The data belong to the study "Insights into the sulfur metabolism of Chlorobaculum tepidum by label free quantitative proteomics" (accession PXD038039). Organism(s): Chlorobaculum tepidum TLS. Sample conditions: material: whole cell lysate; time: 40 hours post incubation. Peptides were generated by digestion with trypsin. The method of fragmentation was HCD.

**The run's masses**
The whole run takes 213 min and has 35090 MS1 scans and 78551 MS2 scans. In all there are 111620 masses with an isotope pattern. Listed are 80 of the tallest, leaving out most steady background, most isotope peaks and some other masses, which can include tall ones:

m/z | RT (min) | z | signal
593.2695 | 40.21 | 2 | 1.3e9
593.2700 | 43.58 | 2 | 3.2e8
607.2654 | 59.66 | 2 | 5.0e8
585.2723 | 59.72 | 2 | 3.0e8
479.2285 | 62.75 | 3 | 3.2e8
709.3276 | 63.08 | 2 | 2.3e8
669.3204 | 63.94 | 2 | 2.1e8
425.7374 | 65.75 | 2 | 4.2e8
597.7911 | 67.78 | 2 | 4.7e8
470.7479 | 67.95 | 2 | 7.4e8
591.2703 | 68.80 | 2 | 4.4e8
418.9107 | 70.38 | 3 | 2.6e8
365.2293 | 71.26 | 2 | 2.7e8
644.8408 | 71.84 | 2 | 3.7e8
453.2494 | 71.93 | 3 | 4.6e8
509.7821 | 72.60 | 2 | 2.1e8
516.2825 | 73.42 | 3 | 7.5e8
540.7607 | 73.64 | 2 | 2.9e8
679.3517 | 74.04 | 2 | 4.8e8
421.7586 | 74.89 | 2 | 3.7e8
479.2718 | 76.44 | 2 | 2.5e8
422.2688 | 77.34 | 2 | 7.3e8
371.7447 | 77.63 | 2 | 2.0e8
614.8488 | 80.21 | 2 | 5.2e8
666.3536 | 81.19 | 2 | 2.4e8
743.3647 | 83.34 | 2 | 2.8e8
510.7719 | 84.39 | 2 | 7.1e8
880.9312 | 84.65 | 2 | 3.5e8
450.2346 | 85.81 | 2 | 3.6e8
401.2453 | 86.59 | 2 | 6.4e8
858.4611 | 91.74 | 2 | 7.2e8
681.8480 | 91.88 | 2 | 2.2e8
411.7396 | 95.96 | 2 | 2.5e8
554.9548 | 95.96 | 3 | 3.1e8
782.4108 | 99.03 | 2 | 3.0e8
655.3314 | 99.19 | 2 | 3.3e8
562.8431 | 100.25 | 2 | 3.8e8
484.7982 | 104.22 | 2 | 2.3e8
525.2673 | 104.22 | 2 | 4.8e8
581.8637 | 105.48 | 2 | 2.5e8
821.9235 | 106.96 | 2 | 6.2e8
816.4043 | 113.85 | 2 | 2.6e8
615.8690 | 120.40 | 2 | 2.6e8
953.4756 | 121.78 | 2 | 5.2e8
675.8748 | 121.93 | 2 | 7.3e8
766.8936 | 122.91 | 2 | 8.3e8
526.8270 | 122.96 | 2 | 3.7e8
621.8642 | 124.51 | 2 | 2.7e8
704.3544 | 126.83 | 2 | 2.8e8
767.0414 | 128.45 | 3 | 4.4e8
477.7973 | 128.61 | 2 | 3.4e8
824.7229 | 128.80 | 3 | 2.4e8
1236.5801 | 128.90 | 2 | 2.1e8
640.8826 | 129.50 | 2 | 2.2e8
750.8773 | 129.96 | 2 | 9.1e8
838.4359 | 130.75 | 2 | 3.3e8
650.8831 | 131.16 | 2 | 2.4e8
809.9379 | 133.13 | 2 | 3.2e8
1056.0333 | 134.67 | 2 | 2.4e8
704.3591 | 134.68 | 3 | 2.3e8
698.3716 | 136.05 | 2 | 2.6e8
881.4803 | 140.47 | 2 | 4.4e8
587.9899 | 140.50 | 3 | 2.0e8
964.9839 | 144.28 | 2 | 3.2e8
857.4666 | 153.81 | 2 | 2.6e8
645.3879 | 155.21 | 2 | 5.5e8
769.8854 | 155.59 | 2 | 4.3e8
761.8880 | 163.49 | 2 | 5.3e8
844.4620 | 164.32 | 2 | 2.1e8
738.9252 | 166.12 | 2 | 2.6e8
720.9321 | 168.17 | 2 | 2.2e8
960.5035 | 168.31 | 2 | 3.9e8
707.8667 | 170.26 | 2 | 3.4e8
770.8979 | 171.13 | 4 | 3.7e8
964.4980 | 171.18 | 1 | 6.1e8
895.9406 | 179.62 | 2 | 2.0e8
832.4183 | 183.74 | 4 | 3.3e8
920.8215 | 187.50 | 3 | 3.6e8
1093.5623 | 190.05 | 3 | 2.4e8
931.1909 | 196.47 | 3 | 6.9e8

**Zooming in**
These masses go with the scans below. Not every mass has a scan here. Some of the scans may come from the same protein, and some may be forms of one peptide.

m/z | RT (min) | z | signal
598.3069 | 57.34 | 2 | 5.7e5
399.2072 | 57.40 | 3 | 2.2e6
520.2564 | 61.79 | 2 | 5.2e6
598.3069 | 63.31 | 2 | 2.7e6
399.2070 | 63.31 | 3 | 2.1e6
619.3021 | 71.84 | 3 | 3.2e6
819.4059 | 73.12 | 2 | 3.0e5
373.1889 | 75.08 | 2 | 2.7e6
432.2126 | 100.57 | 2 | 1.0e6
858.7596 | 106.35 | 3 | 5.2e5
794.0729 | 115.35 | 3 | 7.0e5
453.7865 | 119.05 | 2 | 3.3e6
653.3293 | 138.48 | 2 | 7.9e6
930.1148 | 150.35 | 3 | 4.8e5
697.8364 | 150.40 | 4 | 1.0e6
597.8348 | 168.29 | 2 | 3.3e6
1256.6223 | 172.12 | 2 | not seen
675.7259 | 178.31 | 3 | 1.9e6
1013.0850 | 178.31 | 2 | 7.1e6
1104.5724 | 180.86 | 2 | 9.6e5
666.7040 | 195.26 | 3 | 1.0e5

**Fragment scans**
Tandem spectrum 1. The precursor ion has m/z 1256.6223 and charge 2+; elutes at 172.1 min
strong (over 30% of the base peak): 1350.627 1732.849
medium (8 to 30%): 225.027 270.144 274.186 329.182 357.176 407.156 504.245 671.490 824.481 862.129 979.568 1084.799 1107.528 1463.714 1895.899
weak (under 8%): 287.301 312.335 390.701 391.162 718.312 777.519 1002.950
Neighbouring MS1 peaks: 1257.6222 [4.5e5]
Peak assignments: 270.144 (int PTA) | 274.186 (y2) | 329.182 (a4) | 357.176 (b4) | 1107.528 (y10) | 1350.627 (y12) | 1463.714 (y13) | 1732.849 (y16) | 1895.899 (y17)
Sequences that fit:
1) GADILFYPTAIGWATSETSQEVR (prob. 90%)
Protein: Carbon-nitrogen hydrolase family protein (CT1510, Q8KCB4)

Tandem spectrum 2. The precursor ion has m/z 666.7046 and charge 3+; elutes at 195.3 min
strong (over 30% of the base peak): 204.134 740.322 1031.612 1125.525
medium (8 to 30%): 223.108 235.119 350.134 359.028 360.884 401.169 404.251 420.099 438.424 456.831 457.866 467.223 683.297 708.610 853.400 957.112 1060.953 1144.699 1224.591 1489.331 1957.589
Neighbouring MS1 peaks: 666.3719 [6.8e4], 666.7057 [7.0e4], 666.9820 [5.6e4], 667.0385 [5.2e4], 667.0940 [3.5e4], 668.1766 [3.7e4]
Peak assignments: 467.223 (y3) | 683.297 (y5) | 740.322 (y6) | 853.400 (y7) | 1031.612 (b9) | 1144.699 (b10)
Sequences that fit:
1) KSIIFLLTDLLGSEYER picked at isotope +1 (prob. 90%)
Protein: VWFA domain-containing protein (CT0062, Q8KGA6)

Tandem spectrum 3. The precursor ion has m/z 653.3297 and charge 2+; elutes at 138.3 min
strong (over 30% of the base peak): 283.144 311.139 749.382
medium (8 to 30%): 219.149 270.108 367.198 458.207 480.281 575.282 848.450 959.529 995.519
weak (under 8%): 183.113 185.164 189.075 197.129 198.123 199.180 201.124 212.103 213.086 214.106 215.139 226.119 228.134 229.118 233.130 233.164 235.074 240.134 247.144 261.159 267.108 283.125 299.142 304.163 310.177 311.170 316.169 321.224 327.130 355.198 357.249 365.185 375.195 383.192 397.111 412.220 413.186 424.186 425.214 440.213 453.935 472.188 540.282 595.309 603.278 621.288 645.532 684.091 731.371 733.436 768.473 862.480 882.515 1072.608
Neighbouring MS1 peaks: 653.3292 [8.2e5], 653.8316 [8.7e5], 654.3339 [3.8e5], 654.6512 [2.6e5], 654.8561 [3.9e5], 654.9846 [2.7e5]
Peak assignments: 197.129 (int VP) | 201.124 (int DL-CO) | 219.149 (int FV-CO) | 229.118 (int DL) | 247.144 (int FV) | 270.108 (int PGD) | 283.144 (a2) | 310.177 (y2) | 311.139 (b2) | 367.198 (y3) | 375.195 (y7++) | 383.192 (int PGDL) | 440.213 (int PGDLG) | 458.207 (b3) | 480.281 (y4) | 595.309 (y5) | 603.278 (int PGDLGY) | 731.371 (y7-H2O) | 749.382 (y7) | 848.450 (y8) | 995.519 (y9)
Sequences that fit:
1) FYFVPGDLGYK (prob. 99%)
Protein: Carbon-nitrogen hydrolase family protein (CT1510, Q8KCB4)

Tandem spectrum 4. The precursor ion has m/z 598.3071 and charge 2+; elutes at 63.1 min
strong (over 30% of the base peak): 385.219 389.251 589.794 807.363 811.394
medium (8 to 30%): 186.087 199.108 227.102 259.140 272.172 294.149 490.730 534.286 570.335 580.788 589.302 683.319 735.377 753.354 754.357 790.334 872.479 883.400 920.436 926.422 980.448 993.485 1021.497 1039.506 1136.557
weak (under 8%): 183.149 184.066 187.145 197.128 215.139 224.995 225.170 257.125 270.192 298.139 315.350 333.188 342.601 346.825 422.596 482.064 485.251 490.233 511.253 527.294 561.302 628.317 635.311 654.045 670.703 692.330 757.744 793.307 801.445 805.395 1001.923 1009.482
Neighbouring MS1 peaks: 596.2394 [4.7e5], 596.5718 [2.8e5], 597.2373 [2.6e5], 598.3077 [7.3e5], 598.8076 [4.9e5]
Peak assignments: 187.145 (int IT-CO) | 197.128 (int IT-H2O) | 215.139 (int IT) | 259.140 (y2-NH3) | 270.192 (b2) | 385.219 (b3) | 389.251 (y3) | 511.253 (b9++) | 561.302 (y5) | 589.302 (p-H2O++) | 589.794 (p-NH3++) | 635.311 (b5) | 692.330 (b6) | 790.334 (b7-NH3) | 807.363 (b7) | 811.394 (y7) | 920.436 (b8) | 926.422 (y8) | 1021.497 (b9) | 1039.506 (y9)
Sequences that fit:
1) RIDSYGDITR (prob. 99%)
Protein: Carbon-nitrogen hydrolase family protein (CT1510, Q8KCB4)

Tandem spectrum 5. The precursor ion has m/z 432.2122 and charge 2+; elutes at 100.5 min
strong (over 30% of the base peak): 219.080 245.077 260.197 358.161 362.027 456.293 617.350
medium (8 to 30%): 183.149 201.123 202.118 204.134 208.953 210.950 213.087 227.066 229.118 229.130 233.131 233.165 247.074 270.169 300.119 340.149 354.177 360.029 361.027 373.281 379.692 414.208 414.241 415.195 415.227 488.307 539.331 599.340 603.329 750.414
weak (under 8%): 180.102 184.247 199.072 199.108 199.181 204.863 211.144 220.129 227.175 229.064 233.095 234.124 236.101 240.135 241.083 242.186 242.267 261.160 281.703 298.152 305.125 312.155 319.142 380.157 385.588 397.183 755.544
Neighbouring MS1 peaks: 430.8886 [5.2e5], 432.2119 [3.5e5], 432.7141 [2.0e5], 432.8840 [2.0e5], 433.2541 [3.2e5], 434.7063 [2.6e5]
Peak assignments: 219.080 (a2) | 229.064 (b2-H2O) | 242.186 (y2-H2O) | 247.074 (b2) | 260.197 (y2) | 340.149 (int EDL-H2O) | 358.161 (int EDL) | 373.281 (y3) | 488.307 (y4) | 599.340 (y5-H2O) | 617.350 (y5)
Sequences that fit:
1) DMEDLLK (prob. 95%)
Protein: Hydroxylamine reductase (hcp, Q8KBT4)

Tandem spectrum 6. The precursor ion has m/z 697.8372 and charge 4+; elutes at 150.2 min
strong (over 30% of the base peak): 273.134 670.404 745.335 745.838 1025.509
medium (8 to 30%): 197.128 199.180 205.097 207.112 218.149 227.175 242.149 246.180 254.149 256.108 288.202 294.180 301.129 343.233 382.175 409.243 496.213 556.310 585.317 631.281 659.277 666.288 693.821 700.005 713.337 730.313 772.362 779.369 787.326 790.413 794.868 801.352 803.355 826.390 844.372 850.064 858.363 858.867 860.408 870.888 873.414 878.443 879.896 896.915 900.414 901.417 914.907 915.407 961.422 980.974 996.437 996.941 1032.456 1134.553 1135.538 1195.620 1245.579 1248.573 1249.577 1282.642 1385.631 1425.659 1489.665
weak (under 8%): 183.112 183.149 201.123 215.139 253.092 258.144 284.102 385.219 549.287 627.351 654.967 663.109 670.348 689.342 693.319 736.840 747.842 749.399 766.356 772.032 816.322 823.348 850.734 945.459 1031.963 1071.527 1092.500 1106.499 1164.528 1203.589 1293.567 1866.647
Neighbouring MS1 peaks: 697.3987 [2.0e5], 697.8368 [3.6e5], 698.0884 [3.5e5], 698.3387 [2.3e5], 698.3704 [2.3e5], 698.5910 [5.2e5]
Peak assignments: 242.149 (b3) | 246.180 (y2) | 409.243 (y3) | 556.310 (y4) | 627.351 (y5) | 693.319 (y11++) | 790.413 (y6) | 803.355 (y13++) | 873.414 (y23+++) | 900.414 (b9) | 901.417 (b9 M+1) | 1248.573 (y10) | 1249.577 (y10 M+1) | 1385.631 (y11)
Sequences that fit:
1) GLAAYTDHAAVLGYHDDDIYAFYVK (prob. 90%)
Protein: Hydroxylamine reductase (hcp, Q8KBT4)

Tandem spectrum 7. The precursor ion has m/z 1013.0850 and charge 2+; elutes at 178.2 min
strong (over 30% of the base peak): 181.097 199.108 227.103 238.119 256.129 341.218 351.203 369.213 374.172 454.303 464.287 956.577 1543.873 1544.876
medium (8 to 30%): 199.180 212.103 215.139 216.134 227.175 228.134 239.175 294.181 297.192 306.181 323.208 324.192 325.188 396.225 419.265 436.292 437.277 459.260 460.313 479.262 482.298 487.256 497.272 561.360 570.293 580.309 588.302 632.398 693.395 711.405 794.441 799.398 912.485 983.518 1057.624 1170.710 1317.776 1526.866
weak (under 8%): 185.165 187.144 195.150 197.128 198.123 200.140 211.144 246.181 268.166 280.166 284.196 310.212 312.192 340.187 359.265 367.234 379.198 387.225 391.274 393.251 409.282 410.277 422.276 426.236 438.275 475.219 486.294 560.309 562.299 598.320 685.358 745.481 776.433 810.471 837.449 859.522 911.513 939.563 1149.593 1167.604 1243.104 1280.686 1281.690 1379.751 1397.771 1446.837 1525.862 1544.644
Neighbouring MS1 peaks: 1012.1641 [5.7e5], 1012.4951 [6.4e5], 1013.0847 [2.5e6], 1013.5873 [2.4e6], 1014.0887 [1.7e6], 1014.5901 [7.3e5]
Peak assignments: 238.119 (int GPT-H2O) | 246.181 (y2) | 256.129 (int GPT) | 268.166 (b3) | 294.181 (int PTL-H2O) | 312.192 (int PTL) | 325.188 (int PNI) | 340.187 (int LPE) | 341.218 (a4) | 351.203 (b4-H2O) | 359.265 (y3) | 369.213 (b4) | 374.172 (int PEF) | 387.225 (int IATT) | 396.225 (int PNIA) | 426.236 (int LTPN) | 454.303 (a5) | 459.260 (int FLTP) | 460.313 (y4) | 464.287 (b5-H2O) | 482.298 (b5) | 487.256 (int LPEF) | 497.272 (int PNIAT) | 561.360 (y5) | 588.302 (int PEFLT) | 598.320 (int PNIATT) | 632.398 (y6) | 685.358 (int PTLPEF) | 745.481 (y7) | 837.449 (b8-H2O) | 859.522 (y8) | 956.577 (y9) | 1057.624 (y10) | 1170.710 (y11) | 1280.686 (b12) | 1281.690 (b12 M+1) | 1317.776 (y12) | 1525.862 (y14-H2O) | 1543.873 (y14) | 1544.876 (y14 M+1)
Sequences that fit:
1) LGPTLPEFLTPNIATTLVK (prob. 99%)
Protein: Hydroxylamine reductase (hcp, Q8KBT4)

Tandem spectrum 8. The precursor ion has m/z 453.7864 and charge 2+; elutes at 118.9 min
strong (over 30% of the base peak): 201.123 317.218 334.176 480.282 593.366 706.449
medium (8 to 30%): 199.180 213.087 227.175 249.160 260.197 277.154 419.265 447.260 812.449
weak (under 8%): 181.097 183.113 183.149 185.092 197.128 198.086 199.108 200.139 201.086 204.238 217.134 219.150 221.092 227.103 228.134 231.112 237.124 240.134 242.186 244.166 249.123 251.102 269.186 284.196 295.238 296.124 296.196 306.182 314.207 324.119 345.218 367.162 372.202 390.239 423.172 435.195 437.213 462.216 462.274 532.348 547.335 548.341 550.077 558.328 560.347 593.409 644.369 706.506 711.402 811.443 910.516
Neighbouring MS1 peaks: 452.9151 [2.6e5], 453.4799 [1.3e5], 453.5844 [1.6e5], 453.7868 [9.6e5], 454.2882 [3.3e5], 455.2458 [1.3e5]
Peak assignments: 183.113 (b2-H2O) | 199.180 (int LI-CO) | 201.123 (b2) | 221.092 (int YG) | 227.175 (int LI) | 242.186 (y2-H2O) | 249.160 (int LY-CO) | 260.197 (y2) | 277.154 (int LY) | 296.196 (b3-H2O) | 314.207 (b3) | 317.218 (y3) | 334.176 (int LYG) | 345.218 (y6-NH3++) | 390.239 (int ILY) | 447.260 (int ILYG) | 462.274 (y4-H2O) | 480.282 (y4) | 593.366 (y5) | 706.449 (y6)
Sequences that fit:
1) SLILYGIK (prob. 99%)
Protein: Hydroxylamine reductase (hcp, Q8KBT4)

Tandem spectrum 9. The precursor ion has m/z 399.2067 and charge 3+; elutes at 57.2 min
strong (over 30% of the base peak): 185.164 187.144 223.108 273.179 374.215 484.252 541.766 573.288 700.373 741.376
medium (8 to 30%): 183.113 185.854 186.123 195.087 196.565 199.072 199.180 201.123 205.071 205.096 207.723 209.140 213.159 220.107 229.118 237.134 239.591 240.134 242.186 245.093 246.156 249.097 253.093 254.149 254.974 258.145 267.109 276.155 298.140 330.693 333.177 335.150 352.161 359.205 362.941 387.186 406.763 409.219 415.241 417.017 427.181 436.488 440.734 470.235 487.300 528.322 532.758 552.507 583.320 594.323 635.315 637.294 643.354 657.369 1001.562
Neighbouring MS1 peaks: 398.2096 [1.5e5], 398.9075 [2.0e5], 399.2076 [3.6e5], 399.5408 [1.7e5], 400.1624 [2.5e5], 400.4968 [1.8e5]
Peak assignments: 201.123 (a2) | 229.118 (b2) | 273.179 (y4++) | 298.140 (b3-H2O) | 330.693 (y5++) | 359.205 (y6++) | 387.186 (int GDIT) | 415.241 (y3-NH3) | 440.734 (y7++) | 484.252 (y8++) | 528.322 (y4-NH3) | 532.758 (y9-H2O++) | 541.766 (y9++) | 643.354 (y5-NH3) | 700.373 (y6-NH3)
Sequences that fit:
1) IDSYGDITRR (prob. 99%)
Protein: Carbon-nitrogen hydrolase family protein (CT1510, Q8KCB4)
Likely co-fragmented peptide: VHDVDAAIQAR (3+), giving 237.134 (b2) | 246.156 (y2) | 352.161 (b3) | 374.215 (y3) | 487.300 (y4) | 637.294 (b6)

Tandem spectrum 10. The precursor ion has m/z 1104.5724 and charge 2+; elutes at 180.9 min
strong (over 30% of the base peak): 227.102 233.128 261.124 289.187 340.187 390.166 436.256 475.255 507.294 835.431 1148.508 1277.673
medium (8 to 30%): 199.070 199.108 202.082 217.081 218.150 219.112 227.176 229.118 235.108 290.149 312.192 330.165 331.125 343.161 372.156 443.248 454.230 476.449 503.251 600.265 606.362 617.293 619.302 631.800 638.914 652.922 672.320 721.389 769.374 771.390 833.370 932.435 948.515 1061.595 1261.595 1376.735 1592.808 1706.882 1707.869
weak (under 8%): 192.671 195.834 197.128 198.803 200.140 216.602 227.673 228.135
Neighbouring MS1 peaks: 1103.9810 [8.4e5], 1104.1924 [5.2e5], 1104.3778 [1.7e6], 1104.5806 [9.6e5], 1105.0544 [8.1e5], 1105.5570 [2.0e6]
Peak assignments: -
Sequences that fit: no confident match
A peptide near this m/z would explain some peaks: YPEINSEVTDLLNDVAFAAK (2+), giving 218.150 (y2) | 261.124 (b2) | 289.187 (y3) | 390.166 (b3) | 436.256 (y4) | 503.251 (b4) | 507.294 (y5) | 606.362 (y6) | 617.293 (b5) | 721.389 (y7) | 833.370 (b7) | 835.431 (y8) | 932.435 (b8) | 948.515 (y9) | 1061.595 (y10) | 1148.508 (b10) | 1261.595 (b11) | 1277.673 (y12) | 1376.735 (y13) | 1592.808 (y15)

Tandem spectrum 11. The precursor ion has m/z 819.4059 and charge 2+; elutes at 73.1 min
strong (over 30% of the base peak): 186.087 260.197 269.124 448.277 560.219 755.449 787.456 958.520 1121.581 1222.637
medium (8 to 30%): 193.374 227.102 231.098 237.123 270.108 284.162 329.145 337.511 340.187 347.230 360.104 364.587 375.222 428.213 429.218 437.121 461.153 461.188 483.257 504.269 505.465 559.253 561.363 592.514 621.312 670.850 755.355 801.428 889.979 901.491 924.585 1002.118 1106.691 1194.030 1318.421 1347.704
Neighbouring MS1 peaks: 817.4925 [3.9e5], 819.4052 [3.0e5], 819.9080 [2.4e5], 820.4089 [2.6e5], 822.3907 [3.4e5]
Peak assignments: 186.087 (b2) | 269.124 (b3-H2O) | 270.108 (b3-NH3) | 340.187 (int PEI) | 347.230 (y3) | 448.277 (y4) | 561.363 (y5) | 787.456 (y7) | 901.491 (y8) | 958.520 (y9) | 1121.581 (y10) | 1222.637 (y11)
Sequences that fit:
1) ANTETYGNPEITTVK (prob. 99%)
Protein: Hydroxylamine reductase (hcp, Q8KBT4)

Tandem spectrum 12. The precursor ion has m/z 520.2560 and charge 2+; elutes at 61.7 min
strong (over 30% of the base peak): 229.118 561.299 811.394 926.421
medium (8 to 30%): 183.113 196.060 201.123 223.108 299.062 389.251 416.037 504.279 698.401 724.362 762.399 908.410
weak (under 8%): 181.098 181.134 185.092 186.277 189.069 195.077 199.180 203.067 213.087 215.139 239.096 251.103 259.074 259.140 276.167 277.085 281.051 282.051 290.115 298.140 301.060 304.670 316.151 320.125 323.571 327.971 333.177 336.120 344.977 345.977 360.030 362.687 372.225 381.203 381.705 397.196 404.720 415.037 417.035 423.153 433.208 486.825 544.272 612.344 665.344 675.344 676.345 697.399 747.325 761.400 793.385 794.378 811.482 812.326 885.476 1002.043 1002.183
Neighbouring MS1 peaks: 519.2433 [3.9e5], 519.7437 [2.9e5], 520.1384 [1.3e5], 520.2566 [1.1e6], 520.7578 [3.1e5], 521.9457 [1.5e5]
Relative to scan 4, this peptide measures about 156.10 Da lighter. The peaks in common include that scan's y3, y5, y7 and y8. Shifted by that mass: that scan's b3 to 229.118 (b2 here).
Peak assignments: 201.123 (a2) | 203.067 (int DS) | 215.139 (int IT) | 223.108 (int SY-CO) | 229.118 (b2) | 251.103 (int SY) | 259.140 (y2-NH3) | 276.167 (y2) | 298.140 (b3-H2O) | 316.151 (b3) | 336.120 (int YGD) | 362.687 (y6++) | 372.225 (y3-NH3) | 389.251 (y3) | 397.196 (y7-H2O++) | 423.153 (int DSYG) | 504.279 (y4) | 544.272 (y5-NH3) | 561.299 (y5) | 724.362 (y6) | 793.385 (y7-H2O) | 811.394 (y7) | 908.410 (y8-H2O) | 926.421 (y8)
Sequences that fit:
1) IDSYGDITR (prob. 99%)
Protein: Carbon-nitrogen hydrolase family protein (CT1510, Q8KCB4)

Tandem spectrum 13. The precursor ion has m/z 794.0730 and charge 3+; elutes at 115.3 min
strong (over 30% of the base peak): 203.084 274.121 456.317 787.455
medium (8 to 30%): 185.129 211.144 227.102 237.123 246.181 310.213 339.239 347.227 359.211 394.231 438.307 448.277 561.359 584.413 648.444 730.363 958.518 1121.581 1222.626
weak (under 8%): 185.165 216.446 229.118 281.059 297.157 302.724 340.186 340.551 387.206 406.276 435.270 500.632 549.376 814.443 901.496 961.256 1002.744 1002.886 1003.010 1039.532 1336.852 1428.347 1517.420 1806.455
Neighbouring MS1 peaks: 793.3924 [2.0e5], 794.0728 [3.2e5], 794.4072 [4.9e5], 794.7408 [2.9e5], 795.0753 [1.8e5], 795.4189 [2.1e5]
Compared with scan 11, this peptide measures about 742.40 Da heavier. Recurring here: that scan's y3, y4, y5, y7, y8, y9, y10 and y11.
Peak assignments: 203.084 (b2) | 246.181 (y2) | 274.121 (b3) | 340.186 (int PEI) | 347.227 (y3) | 359.211 (a4) | 387.206 (b4) | 394.231 (y7++) | 448.277 (y4) | 561.359 (y5) | 787.455 (y7) | 814.443 (b8) | 901.496 (y8) | 958.518 (y9) | 1121.581 (y10) | 1222.626 (y11)
Sequences that fit:
1) AMALLDKANTETYGNPEITTVK (prob. 99%)
Protein: Hydroxylamine reductase (hcp, Q8KBT4)

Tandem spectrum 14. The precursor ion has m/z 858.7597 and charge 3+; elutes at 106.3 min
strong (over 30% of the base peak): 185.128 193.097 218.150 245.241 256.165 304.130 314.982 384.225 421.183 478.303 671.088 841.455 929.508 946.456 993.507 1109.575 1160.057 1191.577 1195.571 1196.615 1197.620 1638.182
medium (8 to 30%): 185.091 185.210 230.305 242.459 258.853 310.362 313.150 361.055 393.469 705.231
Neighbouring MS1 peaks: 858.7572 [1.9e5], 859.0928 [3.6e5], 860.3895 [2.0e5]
Peak assignments: 185.128 (b2) | 218.150 (y2) | 256.165 (b3) | 421.183 (int PAHD) | 478.303 (y4) | 1109.575 (y10) | 1191.577 (b13) | 1196.615 (y11) | 1197.620 (y11 M+1)
Sequences that fit:
1) ALAGTTPAHDAANWSGSTKEEFLAK picked at isotope +1 (prob. 85%)
2) ALAGTTPAHDAAN(deam)WSGSTKEEFLAK (prob. 5%)
A deamidated peptide is hard to tell from a heavier isotope of the unmodified one.
Protein: Hydroxylamine reductase (hcp, Q8KBT4)

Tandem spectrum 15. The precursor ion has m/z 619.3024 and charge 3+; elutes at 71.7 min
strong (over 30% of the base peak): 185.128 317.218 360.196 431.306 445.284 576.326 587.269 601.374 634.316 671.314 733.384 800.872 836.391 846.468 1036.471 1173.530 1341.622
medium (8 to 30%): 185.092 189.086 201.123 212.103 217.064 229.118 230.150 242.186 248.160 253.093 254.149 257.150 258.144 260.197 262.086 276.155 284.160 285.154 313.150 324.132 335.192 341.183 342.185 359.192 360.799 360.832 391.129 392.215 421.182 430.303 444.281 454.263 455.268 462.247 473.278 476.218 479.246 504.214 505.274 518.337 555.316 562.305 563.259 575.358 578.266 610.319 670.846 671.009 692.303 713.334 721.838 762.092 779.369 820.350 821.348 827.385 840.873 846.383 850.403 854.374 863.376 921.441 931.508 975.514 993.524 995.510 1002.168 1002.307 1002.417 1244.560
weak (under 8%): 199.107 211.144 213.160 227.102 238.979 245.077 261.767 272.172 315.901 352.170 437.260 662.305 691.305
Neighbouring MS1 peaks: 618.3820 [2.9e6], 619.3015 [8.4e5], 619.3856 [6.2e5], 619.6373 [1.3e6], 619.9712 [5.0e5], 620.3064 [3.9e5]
Peak assignments: 185.128 (b2) | 230.150 (y2-H2O) | 248.160 (y2) | 324.132 (int AHD) | 335.192 (y3) | 392.215 (y4) | 421.182 (int PAHD) | 479.246 (y5) | 563.259 (int PAHDAA) | 578.266 (y11-H2O++) | 587.269 (y11++) | 662.305 (y13-H2O++) | 671.314 (y13++) | 721.838 (y14++) | 779.369 (y7) | 800.872 (y16++) | 827.385 (y17-H2O++) | 836.391 (y17++) | 850.403 (y8) | 921.441 (y9) | 1036.471 (y10) | 1173.530 (y11) | 1244.560 (y12) | 1341.622 (y13)
Sequences that fit:
1) ALAGTTPAHDAANWSGSTK (prob. 99%)
Protein: Hydroxylamine reductase (hcp, Q8KBT4)

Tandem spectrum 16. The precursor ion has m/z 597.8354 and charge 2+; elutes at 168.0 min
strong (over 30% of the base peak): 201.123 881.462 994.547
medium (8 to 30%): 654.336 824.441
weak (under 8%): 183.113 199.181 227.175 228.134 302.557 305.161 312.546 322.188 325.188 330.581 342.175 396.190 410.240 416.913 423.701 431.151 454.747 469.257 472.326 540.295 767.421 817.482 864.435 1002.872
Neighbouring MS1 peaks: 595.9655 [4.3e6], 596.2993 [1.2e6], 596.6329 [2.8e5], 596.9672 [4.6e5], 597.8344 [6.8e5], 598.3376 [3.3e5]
Peak assignments: 183.113 (b2-H2O) | 199.181 (int II-CO) | 201.123 (b2) | 227.175 (int II) | 228.134 (int LN) | 305.161 (y2-NH3) | 322.188 (y2) | 342.175 (int GGLN) | 410.240 (b5-H2O) | 469.257 (y3) | 540.295 (y4) | 654.336 (y5) | 767.421 (y6) | 824.441 (y7) | 864.435 (y8-NH3) | 881.462 (y8) | 994.547 (y9)
Sequences that fit:
1) SIIGGLNAFFR (prob. 99%)
Protein: VWFA domain-containing protein (CT0062, Q8KGA6)

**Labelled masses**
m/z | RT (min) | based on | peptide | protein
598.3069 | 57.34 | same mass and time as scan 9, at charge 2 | IDSYGDITRR | Carbon-nitrogen hydrolase family protein (Q8KCB4)
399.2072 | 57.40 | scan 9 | IDSYGDITRR | Carbon-nitrogen hydrolase family protein (Q8KCB4)
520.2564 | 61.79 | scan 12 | IDSYGDITR | Carbon-nitrogen hydrolase family protein (Q8KCB4)
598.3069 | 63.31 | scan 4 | RIDSYGDITR | Carbon-nitrogen hydrolase family protein (Q8KCB4)
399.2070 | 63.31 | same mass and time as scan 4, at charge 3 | RIDSYGDITR | Carbon-nitrogen hydrolase family protein (Q8KCB4)
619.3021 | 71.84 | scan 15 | ALAGTTPAHDAANWSGSTK | hcp
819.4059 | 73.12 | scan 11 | ANTETYGNPEITTVK | hcp
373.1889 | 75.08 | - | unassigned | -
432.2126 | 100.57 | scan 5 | DMEDLLK | hcp
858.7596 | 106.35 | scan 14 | ALAGTTPAHDAANWSGSTKEEFLAK picked at isotope +1 | hcp
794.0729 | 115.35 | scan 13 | AMALLDKANTETYGNPEITTVK | hcp
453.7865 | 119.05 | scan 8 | SLILYGIK | hcp
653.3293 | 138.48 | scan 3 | FYFVPGDLGYK | Carbon-nitrogen hydrolase family protein (Q8KCB4)
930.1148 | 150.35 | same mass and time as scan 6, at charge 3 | GLAAYTDHAAVLGYHDDDIYAFYVK | hcp
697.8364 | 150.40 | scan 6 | GLAAYTDHAAVLGYHDDDIYAFYVK | hcp
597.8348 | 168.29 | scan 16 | SIIGGLNAFFR | VWFA domain-containing protein (Q8KGA6)
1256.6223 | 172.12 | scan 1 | GADILFYPTAIGWATSETSQEVR | Carbon-nitrogen hydrolase family protein (Q8KCB4)
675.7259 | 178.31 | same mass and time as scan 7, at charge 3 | LGPTLPEFLTPNIATTLVK | hcp
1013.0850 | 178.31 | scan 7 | LGPTLPEFLTPNIATTLVK | hcp
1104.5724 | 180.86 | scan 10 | unassigned | -
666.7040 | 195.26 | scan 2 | KSIIFLLTDLLGSEYER picked at isotope +1 | VWFA domain-containing protein (Q8KGA6)

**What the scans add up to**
- Scans 1, 3, 4, 9 and 12: 5 peptides of Carbon-nitrogen hydrolase family protein (CT1510, Q8KCB4). These scans cover residues 131-141, 171-193 and 277-287 of its 291 residues.
- Scans 2 and 16: 2 peptides of VWFA domain-containing protein (CT0062, Q8KGA6). These scans cover residues 191-207 and 291-301 of its 307 residues.
- Scans 5, 6, 7, 8, 11, 13, 14 and 15: 8 peptides of Hydroxylamine reductase (hcp, Q8KBT4). These scans cover residues 93-117, 137-169, 197-218, 236-242 and 500-518 of its 539 residues.